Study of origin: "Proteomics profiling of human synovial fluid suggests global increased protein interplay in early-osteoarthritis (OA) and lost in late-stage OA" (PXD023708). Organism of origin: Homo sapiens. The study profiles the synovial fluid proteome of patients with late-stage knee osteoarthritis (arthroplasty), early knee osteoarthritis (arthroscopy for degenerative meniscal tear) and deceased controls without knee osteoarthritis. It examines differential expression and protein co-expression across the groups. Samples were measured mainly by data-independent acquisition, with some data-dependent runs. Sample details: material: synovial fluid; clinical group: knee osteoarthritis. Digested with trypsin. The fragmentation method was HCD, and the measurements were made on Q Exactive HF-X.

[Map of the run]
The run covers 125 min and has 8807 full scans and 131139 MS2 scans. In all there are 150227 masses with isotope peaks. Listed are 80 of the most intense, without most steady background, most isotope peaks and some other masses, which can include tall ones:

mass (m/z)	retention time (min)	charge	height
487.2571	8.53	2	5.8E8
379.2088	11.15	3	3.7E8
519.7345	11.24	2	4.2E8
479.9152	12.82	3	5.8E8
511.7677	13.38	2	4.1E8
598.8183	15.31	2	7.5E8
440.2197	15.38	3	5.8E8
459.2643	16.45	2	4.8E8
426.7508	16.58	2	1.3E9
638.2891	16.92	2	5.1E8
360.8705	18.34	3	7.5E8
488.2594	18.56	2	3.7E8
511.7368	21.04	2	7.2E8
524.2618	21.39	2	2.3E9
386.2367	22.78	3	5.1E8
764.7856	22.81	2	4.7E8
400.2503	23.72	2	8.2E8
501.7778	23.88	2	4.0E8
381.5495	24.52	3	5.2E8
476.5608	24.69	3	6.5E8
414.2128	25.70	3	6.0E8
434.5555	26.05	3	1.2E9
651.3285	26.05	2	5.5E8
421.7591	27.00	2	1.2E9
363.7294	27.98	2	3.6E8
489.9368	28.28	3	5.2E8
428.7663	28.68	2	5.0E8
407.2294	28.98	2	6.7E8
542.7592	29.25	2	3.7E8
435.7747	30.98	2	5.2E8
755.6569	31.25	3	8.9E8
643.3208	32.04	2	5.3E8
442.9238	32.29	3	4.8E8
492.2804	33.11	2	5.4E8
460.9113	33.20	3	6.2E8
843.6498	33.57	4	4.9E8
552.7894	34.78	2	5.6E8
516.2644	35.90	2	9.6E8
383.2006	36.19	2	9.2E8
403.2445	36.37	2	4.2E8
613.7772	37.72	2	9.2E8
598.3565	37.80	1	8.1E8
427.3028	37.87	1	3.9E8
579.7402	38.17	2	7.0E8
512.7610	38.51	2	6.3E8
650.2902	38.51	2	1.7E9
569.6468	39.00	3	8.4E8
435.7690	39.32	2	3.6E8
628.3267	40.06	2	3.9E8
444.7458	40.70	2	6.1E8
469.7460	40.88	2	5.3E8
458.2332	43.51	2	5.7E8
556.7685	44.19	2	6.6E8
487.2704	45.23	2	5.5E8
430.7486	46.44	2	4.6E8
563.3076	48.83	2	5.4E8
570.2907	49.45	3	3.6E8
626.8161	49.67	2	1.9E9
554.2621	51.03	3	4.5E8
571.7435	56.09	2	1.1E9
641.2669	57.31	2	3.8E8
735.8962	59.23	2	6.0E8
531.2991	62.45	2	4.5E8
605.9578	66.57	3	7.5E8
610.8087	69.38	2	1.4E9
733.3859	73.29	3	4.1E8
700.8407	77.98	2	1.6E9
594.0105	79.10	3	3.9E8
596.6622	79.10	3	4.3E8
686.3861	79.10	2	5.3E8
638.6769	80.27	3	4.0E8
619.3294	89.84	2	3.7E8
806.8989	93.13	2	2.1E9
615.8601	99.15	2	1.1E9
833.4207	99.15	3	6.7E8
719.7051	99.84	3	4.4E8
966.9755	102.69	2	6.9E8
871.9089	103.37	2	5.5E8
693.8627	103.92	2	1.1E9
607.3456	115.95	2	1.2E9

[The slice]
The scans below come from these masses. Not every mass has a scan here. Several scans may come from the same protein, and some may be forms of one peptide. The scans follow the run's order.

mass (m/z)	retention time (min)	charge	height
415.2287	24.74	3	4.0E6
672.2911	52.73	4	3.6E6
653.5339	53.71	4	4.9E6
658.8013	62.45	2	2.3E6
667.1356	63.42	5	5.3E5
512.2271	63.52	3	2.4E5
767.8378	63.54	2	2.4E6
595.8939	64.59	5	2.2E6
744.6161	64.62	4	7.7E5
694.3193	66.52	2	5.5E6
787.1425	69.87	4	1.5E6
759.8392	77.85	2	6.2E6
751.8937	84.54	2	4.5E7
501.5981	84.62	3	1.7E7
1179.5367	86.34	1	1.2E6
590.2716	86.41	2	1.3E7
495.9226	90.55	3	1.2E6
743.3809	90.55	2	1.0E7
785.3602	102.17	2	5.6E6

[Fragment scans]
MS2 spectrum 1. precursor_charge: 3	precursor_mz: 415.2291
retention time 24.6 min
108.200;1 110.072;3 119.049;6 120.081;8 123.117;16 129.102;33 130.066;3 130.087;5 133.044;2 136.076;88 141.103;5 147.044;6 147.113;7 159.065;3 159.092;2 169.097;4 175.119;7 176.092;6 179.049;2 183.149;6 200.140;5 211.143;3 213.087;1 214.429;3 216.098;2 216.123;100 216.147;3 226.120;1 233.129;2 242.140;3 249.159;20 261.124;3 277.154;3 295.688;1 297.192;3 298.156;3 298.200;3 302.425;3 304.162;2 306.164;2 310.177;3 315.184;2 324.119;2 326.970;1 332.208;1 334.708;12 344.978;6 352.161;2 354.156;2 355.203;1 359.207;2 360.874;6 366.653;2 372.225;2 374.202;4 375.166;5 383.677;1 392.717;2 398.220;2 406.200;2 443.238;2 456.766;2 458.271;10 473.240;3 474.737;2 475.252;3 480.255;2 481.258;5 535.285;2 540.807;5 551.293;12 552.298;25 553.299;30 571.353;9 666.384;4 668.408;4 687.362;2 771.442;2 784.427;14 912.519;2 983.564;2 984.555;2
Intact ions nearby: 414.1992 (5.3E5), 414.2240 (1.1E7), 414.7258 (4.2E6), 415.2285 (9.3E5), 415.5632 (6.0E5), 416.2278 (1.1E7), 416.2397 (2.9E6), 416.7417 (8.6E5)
Peak assignments: [(147.11, "y1"), (310.18, "y2"), (473.24, "y3"), (784.43, "y6"), (392.72, "y6²⁺"), (912.52, "y7"), (456.77, "y7²⁺"), (983.56, "y8"), (540.81, "y9²⁺"), (360.87, "y9³⁺"), (261.12, "b2"), (771.44, "b7"), (129.10, "y1-H2O"), (130.09, "y1-NH3"), (233.13, "a2"), (304.16, "a3"), (297.19, "internal PAK"), (475.25, "internal PTLY"), (136.08, "imm(Y)")]
Ranking:
* YPAKPTLYYK 98%
From: Beta-2-glycoprotein 1 (APOH, P02749)

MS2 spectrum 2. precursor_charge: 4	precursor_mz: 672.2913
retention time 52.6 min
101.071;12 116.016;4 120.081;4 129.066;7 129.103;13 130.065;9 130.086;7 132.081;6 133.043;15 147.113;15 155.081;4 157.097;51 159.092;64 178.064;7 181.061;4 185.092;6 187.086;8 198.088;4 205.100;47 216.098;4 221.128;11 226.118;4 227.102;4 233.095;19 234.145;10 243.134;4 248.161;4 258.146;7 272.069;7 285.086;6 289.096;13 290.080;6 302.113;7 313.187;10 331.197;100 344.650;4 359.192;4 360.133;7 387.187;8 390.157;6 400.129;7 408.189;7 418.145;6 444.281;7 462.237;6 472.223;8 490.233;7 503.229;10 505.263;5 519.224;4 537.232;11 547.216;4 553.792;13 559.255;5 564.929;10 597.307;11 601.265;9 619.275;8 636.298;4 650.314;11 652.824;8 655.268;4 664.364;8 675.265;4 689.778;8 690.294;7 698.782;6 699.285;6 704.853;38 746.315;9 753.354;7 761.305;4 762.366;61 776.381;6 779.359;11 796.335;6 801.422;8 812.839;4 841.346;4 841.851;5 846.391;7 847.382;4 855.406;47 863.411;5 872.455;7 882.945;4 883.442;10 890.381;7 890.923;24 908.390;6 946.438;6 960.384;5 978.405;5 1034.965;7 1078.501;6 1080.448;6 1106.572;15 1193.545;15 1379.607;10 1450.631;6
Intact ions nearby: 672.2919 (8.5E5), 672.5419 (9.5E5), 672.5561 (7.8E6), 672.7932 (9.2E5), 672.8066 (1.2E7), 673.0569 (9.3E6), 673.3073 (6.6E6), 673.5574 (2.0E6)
Peak assignments: [(147.11, "y1"), (248.16, "y2"), (408.19, "y3"), (537.23, "y4"), (650.31, "y5"), (779.36, "y6"), (908.39, "y7"), (503.23, "y8²⁺"), (655.27, "b11²⁺"), (698.78, "b12²⁺"), (812.84, "b14²⁺"), (841.35, "b15²⁺"), (129.10, "y1-H2O"), (130.09, "y1-NH3"), (519.22, "y4-H2O"), (890.38, "y7-H2O"), (226.12, "b2-H2O"), (227.10, "b2-NH3"), (689.78, "b12-H2O²⁺"), (746.32, "b13-H2O²⁺"), (120.08, "imm(F)"), (133.04, "imm(C(cam))"), (699.29, "b12²⁺ isotope"), (841.85, "b15²⁺ isotope")]
Ranking:
* DKATFGC(cam)H(cam)DGYSLDGPEEIEC(cam)TK 25%
* DK(cam)ATFGC(cam)HDGYSLDGPEEIEC(cam)TK 5%
From: Beta-2-glycoprotein 1 (APOH, P02749), if the peptide is right

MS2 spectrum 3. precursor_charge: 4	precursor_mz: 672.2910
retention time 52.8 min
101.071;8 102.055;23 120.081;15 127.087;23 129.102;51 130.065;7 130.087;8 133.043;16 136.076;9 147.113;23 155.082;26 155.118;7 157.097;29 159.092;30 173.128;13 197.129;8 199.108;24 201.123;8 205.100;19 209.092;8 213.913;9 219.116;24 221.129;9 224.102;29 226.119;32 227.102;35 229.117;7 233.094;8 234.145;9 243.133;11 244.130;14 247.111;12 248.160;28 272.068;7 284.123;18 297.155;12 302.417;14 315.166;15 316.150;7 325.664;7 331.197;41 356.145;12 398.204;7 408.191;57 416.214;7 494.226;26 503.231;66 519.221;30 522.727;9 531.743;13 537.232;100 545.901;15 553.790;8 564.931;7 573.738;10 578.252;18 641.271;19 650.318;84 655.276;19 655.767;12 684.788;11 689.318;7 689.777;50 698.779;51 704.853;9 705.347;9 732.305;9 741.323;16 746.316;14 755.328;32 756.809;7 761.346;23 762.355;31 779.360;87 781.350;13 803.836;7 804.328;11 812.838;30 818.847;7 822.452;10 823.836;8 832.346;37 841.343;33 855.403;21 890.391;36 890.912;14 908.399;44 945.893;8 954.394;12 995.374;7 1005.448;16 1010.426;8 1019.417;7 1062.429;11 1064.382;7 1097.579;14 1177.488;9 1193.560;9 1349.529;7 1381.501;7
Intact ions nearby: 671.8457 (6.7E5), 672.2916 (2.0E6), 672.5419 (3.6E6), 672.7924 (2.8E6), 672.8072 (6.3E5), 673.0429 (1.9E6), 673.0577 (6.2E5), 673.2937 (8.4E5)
Peak assignments: [(147.11, "y1"), (248.16, "y2"), (408.19, "y3"), (537.23, "y4"), (650.32, "y5"), (325.66, "y5²⁺"), (779.36, "y6"), (908.40, "y7"), (1005.45, "y8"), (503.23, "y8²⁺"), (531.74, "y9²⁺"), (1177.49, "y10"), (689.32, "y12²⁺"), (1062.43, "y18²⁺"), (244.13, "b2"), (315.17, "b3"), (416.21, "b4"), (573.74, "b10²⁺"), (655.28, "b11²⁺"), (698.78, "b12²⁺"), (755.33, "b13²⁺"), (812.84, "b14²⁺"), (841.34, "b15²⁺"), (954.39, "b17²⁺"), (129.10, "y1-H2O"), (130.09, "y1-NH3"), (519.22, "y4-H2O"), (761.35, "y6-H2O"), (890.39, "y7-H2O"), (494.23, "y8-H2O²⁺"), (522.73, "y9-H2O²⁺"), (226.12, "b2-H2O"), (227.10, "b2-NH3"), (297.16, "b3-H2O"), (398.20, "b4-H2O"), (689.78, "b12-H2O²⁺"), (746.32, "b13-H2O²⁺"), (803.84, "b14-H2O²⁺"), (804.33, "b14-NH3²⁺"), (832.35, "b15-H2O²⁺"), (945.89, "b17-NH3²⁺"), (127.09, "internal GP-CO"), (155.08, "internal GP"), (173.13, "internal SL-CO"), (201.12, "internal SL"), (229.12, "internal LD"), (243.13, "internal EI"), (284.12, "internal GPE"), (316.15, "internal SLD"), (356.15, "internal PEE"), (102.06, "imm(E)"), (120.08, "imm(F)"), (133.04, "imm(C(cam))"), (136.08, "imm(Y)")]
Ranking:
* DKATFGC(cam)H(cam)DGYSLDGPEEIEC(cam)TK 65%
* DKATFGC(cam)HD(cam)GYSLDGPEEIEC(cam)TK 10%
From: Beta-2-glycoprotein 1 (APOH, P02749), if the peptide is right

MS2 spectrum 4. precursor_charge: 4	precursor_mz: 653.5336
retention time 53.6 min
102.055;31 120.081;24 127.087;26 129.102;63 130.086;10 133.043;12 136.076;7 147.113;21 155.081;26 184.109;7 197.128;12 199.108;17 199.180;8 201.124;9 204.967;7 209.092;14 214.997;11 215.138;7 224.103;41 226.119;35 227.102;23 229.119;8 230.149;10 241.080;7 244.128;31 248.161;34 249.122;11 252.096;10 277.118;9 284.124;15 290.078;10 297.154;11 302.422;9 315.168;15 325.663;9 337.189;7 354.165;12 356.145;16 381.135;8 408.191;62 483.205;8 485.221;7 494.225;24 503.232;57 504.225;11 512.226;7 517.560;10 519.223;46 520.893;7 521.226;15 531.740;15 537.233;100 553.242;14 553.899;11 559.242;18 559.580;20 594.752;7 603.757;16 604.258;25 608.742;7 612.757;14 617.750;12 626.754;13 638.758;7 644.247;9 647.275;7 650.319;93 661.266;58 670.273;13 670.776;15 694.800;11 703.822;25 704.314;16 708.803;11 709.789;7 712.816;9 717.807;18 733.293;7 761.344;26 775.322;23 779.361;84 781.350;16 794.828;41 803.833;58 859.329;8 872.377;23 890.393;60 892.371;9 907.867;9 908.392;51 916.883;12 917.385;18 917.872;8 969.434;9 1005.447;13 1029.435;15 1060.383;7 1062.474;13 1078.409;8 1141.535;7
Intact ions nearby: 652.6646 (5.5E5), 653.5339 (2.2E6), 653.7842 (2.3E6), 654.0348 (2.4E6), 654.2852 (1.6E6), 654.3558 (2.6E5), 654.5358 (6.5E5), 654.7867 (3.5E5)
Peak assignments: [(147.11, "y1"), (248.16, "y2"), (408.19, "y3"), (537.23, "y4"), (650.32, "y5"), (325.66, "y5²⁺"), (779.36, "y6"), (908.39, "y7"), (1005.45, "y8"), (503.23, "y8²⁺"), (1062.47, "y9"), (531.74, "y9²⁺"), (244.13, "b2"), (315.17, "b3"), (917.39, "b8"), (617.75, "b11²⁺"), (661.27, "b12²⁺"), (717.81, "b13²⁺"), (775.32, "b14²⁺"), (803.83, "b15²⁺"), (916.88, "b17²⁺"), (129.10, "y1-H2O"), (130.09, "y1-NH3"), (230.15, "y2-H2O"), (519.22, "y4-H2O"), (761.34, "y6-H2O"), (890.39, "y7-H2O"), (494.23, "y8-H2O²⁺"), (226.12, "b2-H2O"), (227.10, "b2-NH3"), (297.15, "b3-H2O"), (608.74, "b11-H2O²⁺"), (708.80, "b13-H2O²⁺"), (794.83, "b15-H2O²⁺"), (907.87, "b17-H2O²⁺"), (1029.44, "b19-NH3²⁺"), (127.09, "internal GP-CO"), (155.08, "internal GP"), (201.12, "internal SL"), (229.12, "internal LD"), (249.12, "internal TF"), (284.12, "internal GPE"), (290.08, "internal EC(cam)"), (356.15, "internal PEE"), (102.06, "imm(E)"), (120.08, "imm(F)"), (133.04, "imm(C(cam))"), (136.08, "imm(Y)")]
Ranking:
* DKATFGC(cam)HD(-h2o)GYSLDGPEEIEC(cam)TK 45%
* DKATFGC(cam)HDGYS(-h2o)LDGPEEIEC(cam)TK 25%
* DKAT(-h2o)FGC(cam)HDGYSLDGPEEIEC(cam)TK 10%
From: Beta-2-glycoprotein 1 (APOH, P02749), if the peptide is right

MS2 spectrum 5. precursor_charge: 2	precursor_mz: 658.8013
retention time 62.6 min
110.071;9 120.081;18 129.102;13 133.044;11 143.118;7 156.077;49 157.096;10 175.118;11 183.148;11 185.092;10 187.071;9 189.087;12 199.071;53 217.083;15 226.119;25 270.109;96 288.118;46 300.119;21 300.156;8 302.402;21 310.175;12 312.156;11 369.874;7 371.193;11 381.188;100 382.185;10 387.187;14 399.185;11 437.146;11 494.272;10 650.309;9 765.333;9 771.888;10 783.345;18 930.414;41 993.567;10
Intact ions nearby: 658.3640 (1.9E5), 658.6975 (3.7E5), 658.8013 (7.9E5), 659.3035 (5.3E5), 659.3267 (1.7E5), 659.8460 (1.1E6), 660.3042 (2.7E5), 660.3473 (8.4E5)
Peak assignments: [(156.08, "y1"), (381.19, "y3"), (494.27, "y4"), (783.35, "y6"), (930.41, "y7"), (217.08, "b2"), (288.12, "b3"), (387.19, "b4"), (765.33, "y6-H2O"), (199.07, "b2-H2O"), (270.11, "b3-H2O"), (189.09, "a2"), (226.12, "internal PQ"), (437.15, "internal FEC(cam)"), (110.07, "imm(H)"), (120.08, "imm(F)"), (133.04, "imm(C(cam))")]
Ranking:
* DTAVFEC(cam)LPQH 99%
From: Beta-2-glycoprotein 1 (APOH, P02749)

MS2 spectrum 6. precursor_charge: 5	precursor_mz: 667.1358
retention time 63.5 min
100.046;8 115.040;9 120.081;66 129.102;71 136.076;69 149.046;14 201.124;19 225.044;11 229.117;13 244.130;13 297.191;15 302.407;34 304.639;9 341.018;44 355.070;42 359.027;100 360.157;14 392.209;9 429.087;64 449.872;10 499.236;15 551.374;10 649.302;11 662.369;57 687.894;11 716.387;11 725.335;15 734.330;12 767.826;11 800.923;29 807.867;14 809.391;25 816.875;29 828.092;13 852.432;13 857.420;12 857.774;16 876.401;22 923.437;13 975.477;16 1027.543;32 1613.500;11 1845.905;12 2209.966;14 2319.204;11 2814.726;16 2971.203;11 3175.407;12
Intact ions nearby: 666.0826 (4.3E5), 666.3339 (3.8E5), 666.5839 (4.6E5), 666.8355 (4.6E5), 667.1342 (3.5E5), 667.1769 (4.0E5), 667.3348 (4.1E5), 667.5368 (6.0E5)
Peak assignments: [(1027.54, "y8"), (662.37, "y11²⁺"), (800.92, "y13²⁺"), (857.77, "y22³⁺"), (229.12, "b2"), (816.88, "b14²⁺"), (923.44, "b16²⁺"), (129.10, "y1-H2O"), (244.13, "y2-H2O"), (499.24, "b4-H2O"), (734.33, "b13-H2O²⁺"), (807.87, "b14-H2O²⁺"), (201.12, "a2"), (297.19, "internal PAK"), (120.08, "imm(F)"), (136.08, "imm(Y)")]
Ranking:
* EVKC(cam)PFPSRPDN(deam)GFVNYPAKPTLYYKDK 75%
From: Beta-2-glycoprotein 1 (APOH, P02749), if the peptide is right

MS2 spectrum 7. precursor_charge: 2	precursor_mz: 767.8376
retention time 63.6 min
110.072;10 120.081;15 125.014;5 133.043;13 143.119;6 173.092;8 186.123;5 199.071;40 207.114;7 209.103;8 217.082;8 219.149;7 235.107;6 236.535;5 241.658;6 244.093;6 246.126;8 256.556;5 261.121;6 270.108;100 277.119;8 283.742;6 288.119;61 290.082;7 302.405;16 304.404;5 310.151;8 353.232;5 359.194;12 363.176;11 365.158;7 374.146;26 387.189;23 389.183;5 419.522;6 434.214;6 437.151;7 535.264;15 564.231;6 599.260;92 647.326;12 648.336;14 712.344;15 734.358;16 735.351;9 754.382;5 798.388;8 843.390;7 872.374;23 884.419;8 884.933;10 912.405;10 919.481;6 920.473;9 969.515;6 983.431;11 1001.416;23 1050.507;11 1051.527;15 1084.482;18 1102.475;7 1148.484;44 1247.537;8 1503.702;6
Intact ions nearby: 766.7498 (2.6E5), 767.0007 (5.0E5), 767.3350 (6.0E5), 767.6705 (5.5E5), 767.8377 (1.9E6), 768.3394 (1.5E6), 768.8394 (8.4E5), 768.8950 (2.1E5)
Relative to scan 5, this peptide measures about 218.07 Da heavier. Recurring here: that scan's b2, b3 and b4. Shifted by that mass: that scan's y1 to 374.15 (y3 here), y3 to 599.26 (y5 here), y4 to 712.34 (y6 here), y6 to 1001.42 (y8 here), y7 to 1148.48 (y9 here).
Peak assignments: [(374.15, "y3"), (599.26, "y5"), (712.34, "y6"), (872.37, "y7"), (1001.42, "y8"), (1148.48, "y9"), (217.08, "b2"), (288.12, "b3"), (387.19, "b4"), (173.09, "y2-CH4SO"), (310.15, "y3-CH4SO"), (535.26, "y5-CH4SO"), (1084.48, "y9-CH4SO"), (199.07, "b2-H2O"), (270.11, "b3-H2O"), (359.19, "a4"), (209.10, "internal HA"), (277.12, "internal FE"), (290.08, "internal EC(cam)"), (363.18, "internal PQH"), (434.21, "internal PQHA"), (437.15, "internal FEC(cam)"), (110.07, "imm(H)"), (120.08, "imm(F)"), (133.04, "imm(C(cam))")]
Ranking:
* DTAVFEC(cam)LPQHAM(ox) 90%
* DTAVFEC(cam)LPQH(ox)AM 5%
From: Beta-2-glycoprotein 1 (APOH, P02749)

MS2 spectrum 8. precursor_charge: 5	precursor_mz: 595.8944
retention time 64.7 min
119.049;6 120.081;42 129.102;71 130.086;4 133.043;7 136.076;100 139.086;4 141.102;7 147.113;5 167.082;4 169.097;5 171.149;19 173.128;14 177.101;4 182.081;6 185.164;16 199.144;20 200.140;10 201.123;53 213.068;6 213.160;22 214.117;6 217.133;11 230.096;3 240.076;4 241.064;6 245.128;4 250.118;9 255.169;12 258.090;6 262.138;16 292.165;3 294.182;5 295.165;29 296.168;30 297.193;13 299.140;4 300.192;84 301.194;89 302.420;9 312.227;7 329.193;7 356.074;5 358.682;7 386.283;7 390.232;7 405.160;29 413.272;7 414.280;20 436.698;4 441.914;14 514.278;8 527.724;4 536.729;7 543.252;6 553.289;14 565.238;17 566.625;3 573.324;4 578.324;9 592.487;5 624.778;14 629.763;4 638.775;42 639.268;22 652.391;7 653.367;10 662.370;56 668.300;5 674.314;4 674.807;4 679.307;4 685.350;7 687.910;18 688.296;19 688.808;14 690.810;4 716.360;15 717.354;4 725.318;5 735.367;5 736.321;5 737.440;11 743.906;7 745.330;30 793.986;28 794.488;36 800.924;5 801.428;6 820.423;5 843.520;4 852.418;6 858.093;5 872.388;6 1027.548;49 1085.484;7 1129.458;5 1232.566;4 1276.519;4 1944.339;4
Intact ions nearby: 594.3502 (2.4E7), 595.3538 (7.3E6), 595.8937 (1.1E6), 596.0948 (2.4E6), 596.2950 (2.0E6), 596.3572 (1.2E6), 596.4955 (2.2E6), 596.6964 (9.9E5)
Peak assignments: [(147.11, "y1"), (262.14, "y2"), (390.23, "y3"), (553.29, "y4"), (716.36, "y5"), (358.68, "y5²⁺"), (1027.55, "y8"), (514.28, "y8²⁺"), (578.32, "y9²⁺"), (662.37, "y11²⁺"), (441.91, "y11³⁺"), (743.91, "y12²⁺"), (800.92, "y13²⁺"), (258.09, "b2"), (405.16, "b3"), (536.73, "b9²⁺"), (1129.46, "b10"), (565.24, "b10²⁺"), (1276.52, "b11"), (638.78, "b11²⁺"), (688.30, "b12²⁺"), (745.33, "b13²⁺"), (129.10, "y1-H2O"), (130.09, "y1-NH3"), (653.37, "y11-H2O²⁺"), (240.08, "b2-H2O"), (527.72, "b9-H2O²⁺"), (629.76, "b11-H2O²⁺"), (679.31, "b12-H2O²⁺"), (736.32, "b13-H2O²⁺"), (133.04, "a1"), (230.10, "a2"), (592.49, "precursor-NH3⁵⁺"), (297.19, "internal PAK"), (668.30, "internal PSRPDN(deam)"), (120.08, "imm(F)"), (136.08, "imm(Y)"), (801.43, "y13²⁺ isotope")]
Ranking:
* C(cam)PFPSRPDN(deam)GFVNYPAKPTLYYKDK 90%
From: Beta-2-glycoprotein 1 (APOH, P02749)

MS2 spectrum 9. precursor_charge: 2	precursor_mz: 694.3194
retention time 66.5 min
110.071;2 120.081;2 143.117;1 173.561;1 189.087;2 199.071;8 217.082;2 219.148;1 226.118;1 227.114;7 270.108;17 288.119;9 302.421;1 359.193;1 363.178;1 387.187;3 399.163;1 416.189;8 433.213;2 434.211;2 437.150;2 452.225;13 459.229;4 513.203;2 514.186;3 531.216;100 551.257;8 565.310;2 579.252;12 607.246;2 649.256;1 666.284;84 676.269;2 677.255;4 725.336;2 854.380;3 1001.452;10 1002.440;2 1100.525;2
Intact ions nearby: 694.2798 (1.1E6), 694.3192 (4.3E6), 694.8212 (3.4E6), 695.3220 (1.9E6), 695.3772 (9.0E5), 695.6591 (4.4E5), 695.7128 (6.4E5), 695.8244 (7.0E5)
Compared with scan 5, the neutral mass is about 71.04 Da heavier. Recurring here: scan 5's b2, b3 and b4. Shifted by that mass: that scan's y1 to 227.11 (y2 here), y3 to 452.23 (y4 here), y4 to 565.31 (y5 here), y6 to 854.38 (y7 here), y7 to 1001.45 (y8 here).
Peak assignments: [(227.11, "y2"), (452.23, "y4"), (565.31, "y5"), (725.34, "y6"), (363.18, "y6²⁺"), (854.38, "y7"), (1001.45, "y8"), (1100.53, "y9"), (217.08, "b2"), (288.12, "b3"), (387.19, "b4"), (199.07, "b2-H2O"), (270.11, "b3-H2O"), (189.09, "a2"), (359.19, "a4"), (437.15, "internal FEC(cam)"), (110.07, "imm(H)"), (120.08, "imm(F)")]
Ranking:
* DTAVFEC(cam)LPQHA 99%
From: Beta-2-glycoprotein 1 (APOH, P02749)

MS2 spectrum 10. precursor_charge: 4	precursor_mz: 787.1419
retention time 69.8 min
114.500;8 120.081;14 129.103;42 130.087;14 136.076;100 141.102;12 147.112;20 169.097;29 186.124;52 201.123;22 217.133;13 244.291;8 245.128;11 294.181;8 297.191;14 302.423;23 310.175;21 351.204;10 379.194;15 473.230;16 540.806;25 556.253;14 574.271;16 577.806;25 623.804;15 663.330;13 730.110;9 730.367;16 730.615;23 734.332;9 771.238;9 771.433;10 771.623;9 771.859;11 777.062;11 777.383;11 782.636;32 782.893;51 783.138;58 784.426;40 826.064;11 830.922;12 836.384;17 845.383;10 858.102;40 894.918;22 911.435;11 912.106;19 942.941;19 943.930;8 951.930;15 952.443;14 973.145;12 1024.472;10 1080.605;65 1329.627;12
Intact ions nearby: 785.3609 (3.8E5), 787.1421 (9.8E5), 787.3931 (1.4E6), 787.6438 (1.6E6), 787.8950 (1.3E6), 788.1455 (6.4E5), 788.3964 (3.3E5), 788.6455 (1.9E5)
Peak assignments: [(147.11, "y1"), (310.18, "y2"), (784.43, "y6"), (1080.61, "y9"), (540.81, "y9²⁺"), (973.15, "y24³⁺"), (730.11, "y24⁴⁺"), (845.38, "b14²⁺"), (894.92, "b15²⁺"), (129.10, "y1-H2O"), (130.09, "y1-NH3"), (734.33, "b12-H2O²⁺"), (836.38, "b14-H2O²⁺"), (942.94, "b16-H2O²⁺"), (1024.47, "b17-H2O²⁺"), (201.12, "a2"), (782.64, "precursor-H2O⁴⁺"), (141.10, "internal PA-CO"), (169.10, "internal PA"), (217.13, "internal PF-CO"), (245.13, "internal PF"), (297.19, "internal PAK"), (120.08, "imm(F)"), (136.08, "imm(Y)"), (730.37, "y24⁴⁺ isotope"), (730.62, "y24⁴⁺ 2nd isotope"), (782.89, "precursor-H2O⁴⁺ isotope"), (783.14, "precursor-H2O⁴⁺ 2nd isotope")]
Ranking:
* EVK(cm)C(cam)PFPSRPDNGFVNYPAKPTLYYK 30%
From: Beta-2-glycoprotein 1 (APOH, P02749), if the peptide is right

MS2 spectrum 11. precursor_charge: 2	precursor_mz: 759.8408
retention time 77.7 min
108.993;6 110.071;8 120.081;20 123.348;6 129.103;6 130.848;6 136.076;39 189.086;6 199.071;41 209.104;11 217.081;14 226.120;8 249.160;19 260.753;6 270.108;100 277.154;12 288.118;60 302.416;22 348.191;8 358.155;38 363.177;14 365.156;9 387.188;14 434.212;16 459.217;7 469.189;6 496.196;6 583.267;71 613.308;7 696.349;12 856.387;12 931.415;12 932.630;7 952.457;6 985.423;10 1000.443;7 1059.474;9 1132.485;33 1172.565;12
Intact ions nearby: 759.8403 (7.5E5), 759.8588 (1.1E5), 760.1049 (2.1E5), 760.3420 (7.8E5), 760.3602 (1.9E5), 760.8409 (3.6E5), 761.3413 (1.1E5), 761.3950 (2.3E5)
Relative to scan 7, this peptide measures about 15.99 Da lighter. Recurring here: that scan's b2, b3 and b4. Moved by the same mass: scan 7's y3 to 358.16, y5 to 583.27, y6 to 696.35, y7 to 856.39, y8 to 985.42.
Peak assignments: [(358.16, "y3"), (583.27, "y5"), (696.35, "y6"), (856.39, "y7"), (985.42, "y8"), (1132.49, "y9"), (217.08, "b2"), (288.12, "b3"), (387.19, "b4"), (469.19, "y4-NH3"), (199.07, "b2-H2O"), (270.11, "b3-H2O"), (189.09, "a2"), (209.10, "internal HA"), (226.12, "internal PQ"), (363.18, "internal PQH"), (434.21, "internal PQHA"), (110.07, "imm(H)"), (120.08, "imm(F)")]
Ranking:
* DTAVFEC(cam)LPQHAM 99%
From: Beta-2-glycoprotein 1 (APOH, P02749)

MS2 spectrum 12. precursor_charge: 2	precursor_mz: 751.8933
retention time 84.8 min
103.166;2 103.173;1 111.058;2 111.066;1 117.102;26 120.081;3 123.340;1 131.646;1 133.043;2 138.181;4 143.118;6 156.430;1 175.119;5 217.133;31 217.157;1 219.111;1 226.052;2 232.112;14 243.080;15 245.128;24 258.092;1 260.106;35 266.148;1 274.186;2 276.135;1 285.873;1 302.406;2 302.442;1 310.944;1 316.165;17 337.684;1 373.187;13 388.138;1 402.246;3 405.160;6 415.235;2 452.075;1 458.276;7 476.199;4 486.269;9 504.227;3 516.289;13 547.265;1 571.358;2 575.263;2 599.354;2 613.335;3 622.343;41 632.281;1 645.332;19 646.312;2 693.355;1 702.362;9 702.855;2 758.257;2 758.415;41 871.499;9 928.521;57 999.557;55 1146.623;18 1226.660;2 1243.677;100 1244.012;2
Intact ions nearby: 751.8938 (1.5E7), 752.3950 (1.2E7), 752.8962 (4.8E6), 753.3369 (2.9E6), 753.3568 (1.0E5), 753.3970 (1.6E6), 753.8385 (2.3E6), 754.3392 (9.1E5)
Peak assignments: [(175.12, "y1"), (274.19, "y2"), (402.25, "y4"), (516.29, "y5"), (645.33, "y6"), (758.42, "y7"), (871.50, "y8"), (928.52, "y9"), (999.56, "y10"), (1146.62, "y11"), (1243.68, "y12"), (622.34, "y12²⁺"), (702.36, "y13²⁺"), (260.11, "b2"), (504.23, "b4"), (575.26, "b5"), (632.28, "b6"), (1226.66, "y12-NH3"), (613.34, "y12-H2O²⁺"), (693.36, "y13-H2O²⁺"), (232.11, "a2"), (547.27, "a5"), (217.13, "internal PF-CO"), (219.11, "internal FA"), (245.13, "internal PF"), (258.09, "internal C(cam)P"), (276.14, "internal FAG"), (316.17, "internal PFA"), (373.19, "internal PFAG"), (405.16, "internal C(cam)PF"), (476.20, "internal C(cam)PFA"), (486.27, "internal PFAGI"), (599.35, "internal PFAGIL"), (120.08, "imm(F)"), (133.04, "imm(C(cam))")]
Ranking:
* VC(cam)PFAGILENGAVR 99%
From: Beta-2-glycoprotein 1 (APOH, P02749)

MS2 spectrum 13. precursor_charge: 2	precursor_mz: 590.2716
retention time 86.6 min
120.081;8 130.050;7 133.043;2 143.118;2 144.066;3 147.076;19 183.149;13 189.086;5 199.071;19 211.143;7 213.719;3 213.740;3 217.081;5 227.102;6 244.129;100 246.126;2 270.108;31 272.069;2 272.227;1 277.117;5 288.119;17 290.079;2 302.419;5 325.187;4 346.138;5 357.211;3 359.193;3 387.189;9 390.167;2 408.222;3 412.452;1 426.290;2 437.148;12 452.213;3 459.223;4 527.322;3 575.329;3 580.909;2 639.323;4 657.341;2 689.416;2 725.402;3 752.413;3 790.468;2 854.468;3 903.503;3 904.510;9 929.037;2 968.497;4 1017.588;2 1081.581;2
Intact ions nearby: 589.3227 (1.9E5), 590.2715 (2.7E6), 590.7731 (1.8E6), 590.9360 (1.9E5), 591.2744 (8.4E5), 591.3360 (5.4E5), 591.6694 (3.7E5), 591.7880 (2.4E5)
Relative to scan 5, the neutral mass is about 137.06 Da lighter. Recurring here: scan 5's b2, b3 and b4. Moved by the same mass: that scan's y3 to 244.13 (y2 here), y4 to 357.21 (y3 here).
Peak assignments: [(147.08, "y1"), (244.13, "y2"), (357.21, "y3"), (217.08, "b2"), (288.12, "b3"), (387.19, "b4"), (130.05, "y1-NH3"), (227.10, "y2-NH3"), (199.07, "b2-H2O"), (270.11, "b3-H2O"), (189.09, "a2"), (359.19, "a4"), (183.15, "internal LP-CO"), (211.14, "internal LP"), (272.07, "internal EC(cam)-H2O"), (277.12, "internal FE"), (290.08, "internal EC(cam)"), (437.15, "internal FEC(cam)"), (120.08, "imm(F)"), (133.04, "imm(C(cam))")]
Ranking:
* DTAVFEC(cam)LPQ 99%
From: Beta-2-glycoprotein 1 (APOH, P02749)

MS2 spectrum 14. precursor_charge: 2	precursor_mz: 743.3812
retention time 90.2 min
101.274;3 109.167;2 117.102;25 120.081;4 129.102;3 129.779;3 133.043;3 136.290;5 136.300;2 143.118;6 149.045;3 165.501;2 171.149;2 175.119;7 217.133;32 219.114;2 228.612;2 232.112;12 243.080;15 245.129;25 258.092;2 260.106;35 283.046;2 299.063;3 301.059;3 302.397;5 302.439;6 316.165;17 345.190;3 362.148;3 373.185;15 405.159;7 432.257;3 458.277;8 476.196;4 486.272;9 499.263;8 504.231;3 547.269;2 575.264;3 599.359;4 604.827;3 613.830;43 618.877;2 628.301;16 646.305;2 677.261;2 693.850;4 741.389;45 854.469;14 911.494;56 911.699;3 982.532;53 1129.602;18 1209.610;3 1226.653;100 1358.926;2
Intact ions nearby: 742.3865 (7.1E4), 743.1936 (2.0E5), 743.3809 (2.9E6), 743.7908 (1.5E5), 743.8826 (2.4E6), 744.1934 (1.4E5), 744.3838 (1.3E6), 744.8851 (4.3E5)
Against scan 12, the neutral mass is about 17.02 Da lighter. Shared peaks include scan 12's b2, b4, b5 and y1. Shifted by that mass: scan 12's y5 to 499.26, y6 to 628.30, y7 to 741.39, y8 to 854.47, y9 to 911.49.
Peak assignments: [(175.12, "y1"), (499.26, "y5"), (628.30, "y6"), (741.39, "y7"), (854.47, "y8"), (911.49, "y9"), (982.53, "y10"), (1129.60, "y11"), (1226.65, "y12"), (613.83, "y12²⁺"), (693.85, "y13²⁺"), (260.11, "b2"), (504.23, "b4"), (575.26, "b5"), (604.83, "y12-H2O²⁺"), (232.11, "a2"), (547.27, "a5"), (217.13, "internal PF-CO"), (219.11, "internal FA"), (245.13, "internal PF"), (258.09, "internal C(cam)P"), (316.17, "internal PFA"), (373.19, "internal PFAG"), (405.16, "internal C(cam)PF"), (476.20, "internal C(cam)PFA"), (486.27, "internal PFAGI"), (599.36, "internal PFAGIL"), (120.08, "imm(F)"), (133.04, "imm(C(cam))")]
Ranking:
* VC(cam)PFAGILEN(-nh3)GAVR 70%
From: Beta-2-glycoprotein 1 (APOH, P02749), if the peptide is right

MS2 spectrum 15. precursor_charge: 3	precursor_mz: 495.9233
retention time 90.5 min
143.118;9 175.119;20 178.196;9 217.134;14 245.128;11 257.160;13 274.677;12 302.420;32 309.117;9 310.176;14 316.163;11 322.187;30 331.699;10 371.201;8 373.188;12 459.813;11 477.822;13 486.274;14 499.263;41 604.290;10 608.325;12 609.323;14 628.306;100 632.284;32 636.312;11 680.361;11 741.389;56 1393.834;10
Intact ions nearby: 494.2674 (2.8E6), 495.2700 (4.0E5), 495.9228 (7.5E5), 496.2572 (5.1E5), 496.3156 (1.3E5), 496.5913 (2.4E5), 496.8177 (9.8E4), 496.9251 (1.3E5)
Peak assignments: [(175.12, "y1"), (499.26, "y5"), (628.31, "y6"), (741.39, "y7"), (371.20, "y7²⁺"), (632.28, "b6"), (257.16, "y2-NH3"), (604.29, "a6"), (217.13, "internal PF-CO"), (245.13, "internal PF"), (373.19, "internal PFAG"), (486.27, "internal PFAGI")]
Ranking:
* VC(cam)PFAGILEN(-nh3)GAVR 35%
From: Beta-2-glycoprotein 1 (APOH, P02749), if the peptide is right

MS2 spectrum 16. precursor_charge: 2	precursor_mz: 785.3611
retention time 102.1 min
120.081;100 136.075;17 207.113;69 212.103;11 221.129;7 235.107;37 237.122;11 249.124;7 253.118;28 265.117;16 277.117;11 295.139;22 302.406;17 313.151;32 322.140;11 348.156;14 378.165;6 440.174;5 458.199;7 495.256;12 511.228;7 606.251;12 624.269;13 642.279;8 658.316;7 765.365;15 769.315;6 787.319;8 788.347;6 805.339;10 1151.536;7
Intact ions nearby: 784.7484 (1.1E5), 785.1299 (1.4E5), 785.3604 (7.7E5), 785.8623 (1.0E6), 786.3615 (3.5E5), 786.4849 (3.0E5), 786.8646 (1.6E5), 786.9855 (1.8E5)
Peak assignments: [(253.12, "y2"), (765.37, "y7"), (265.12, "b2"), (642.28, "b5"), (805.34, "b6"), (235.11, "y2-H2O"), (322.14, "y3-H2O"), (348.16, "b3-H2O"), (624.27, "b5-H2O"), (787.32, "b6-H2O"), (237.12, "a2"), (212.10, "internal PN"), (221.13, "internal TF-CO"), (249.12, "internal TF"), (277.12, "internal FE"), (295.14, "internal PNT-H2O"), (313.15, "internal PNT"), (378.17, "internal TFE"), (120.08, "imm(F)"), (136.08, "imm(Y)")]
Ranking:
* YTTFEYPNTISFS 85%
From: Beta-2-glycoprotein 1 (APOH, P02749)

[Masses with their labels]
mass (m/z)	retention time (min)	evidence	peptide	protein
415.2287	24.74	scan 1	YPAKPTLYYK	APOH
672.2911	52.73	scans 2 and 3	DKATFGC(cam)H(cam)DGYSLDGPEEIEC(cam)TK (uncertain)	APOH, if the peptide is right
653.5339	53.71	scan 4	DKATFGC(cam)HD(-h2o)GYSLDGPEEIEC(cam)TK (only a guess)	APOH, if the peptide is right
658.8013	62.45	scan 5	DTAVFEC(cam)LPQH	APOH
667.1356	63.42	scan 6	EVKC(cam)PFPSRPDN(deam)GFVNYPAKPTLYYKDK (uncertain)	APOH, if the peptide is right
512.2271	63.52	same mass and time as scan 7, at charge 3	DTAVFEC(cam)LPQHAM(ox) (site uncertain)	APOH
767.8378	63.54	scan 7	DTAVFEC(cam)LPQHAM(ox) (site uncertain)	APOH
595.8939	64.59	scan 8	C(cam)PFPSRPDN(deam)GFVNYPAKPTLYYKDK	APOH
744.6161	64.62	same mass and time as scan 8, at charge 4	C(cam)PFPSRPDN(deam)GFVNYPAKPTLYYKDK	APOH
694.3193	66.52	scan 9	DTAVFEC(cam)LPQHA	APOH
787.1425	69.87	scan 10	EVK(cm)C(cam)PFPSRPDNGFVNYPAKPTLYYK (only a guess)	APOH, if the peptide is right
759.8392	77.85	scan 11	DTAVFEC(cam)LPQHAM	APOH
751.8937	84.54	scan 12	VC(cam)PFAGILENGAVR	APOH
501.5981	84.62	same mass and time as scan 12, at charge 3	VC(cam)PFAGILENGAVR	APOH
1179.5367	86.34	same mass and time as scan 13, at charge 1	DTAVFEC(cam)LPQ	APOH
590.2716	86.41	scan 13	DTAVFEC(cam)LPQ	APOH
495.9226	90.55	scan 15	VC(cam)PFAGILEN(-nh3)GAVR (only a guess)	APOH, if the peptide is right
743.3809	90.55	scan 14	VC(cam)PFAGILEN(-nh3)GAVR (uncertain)	APOH, if the peptide is right
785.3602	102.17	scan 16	YTTFEYPNTISFS	APOH

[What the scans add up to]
- Scans 1, 5, 7, 8, 9, 11, 12, 13 and 16: 8 peptides of Beta-2-glycoprotein 1 (APOH, P02749). These scans cover residues 83-109, 168-180 and 205-229 of its 345 residues. Scans 2, 3, 4, 6, 10, 14 and 15 may belong here too.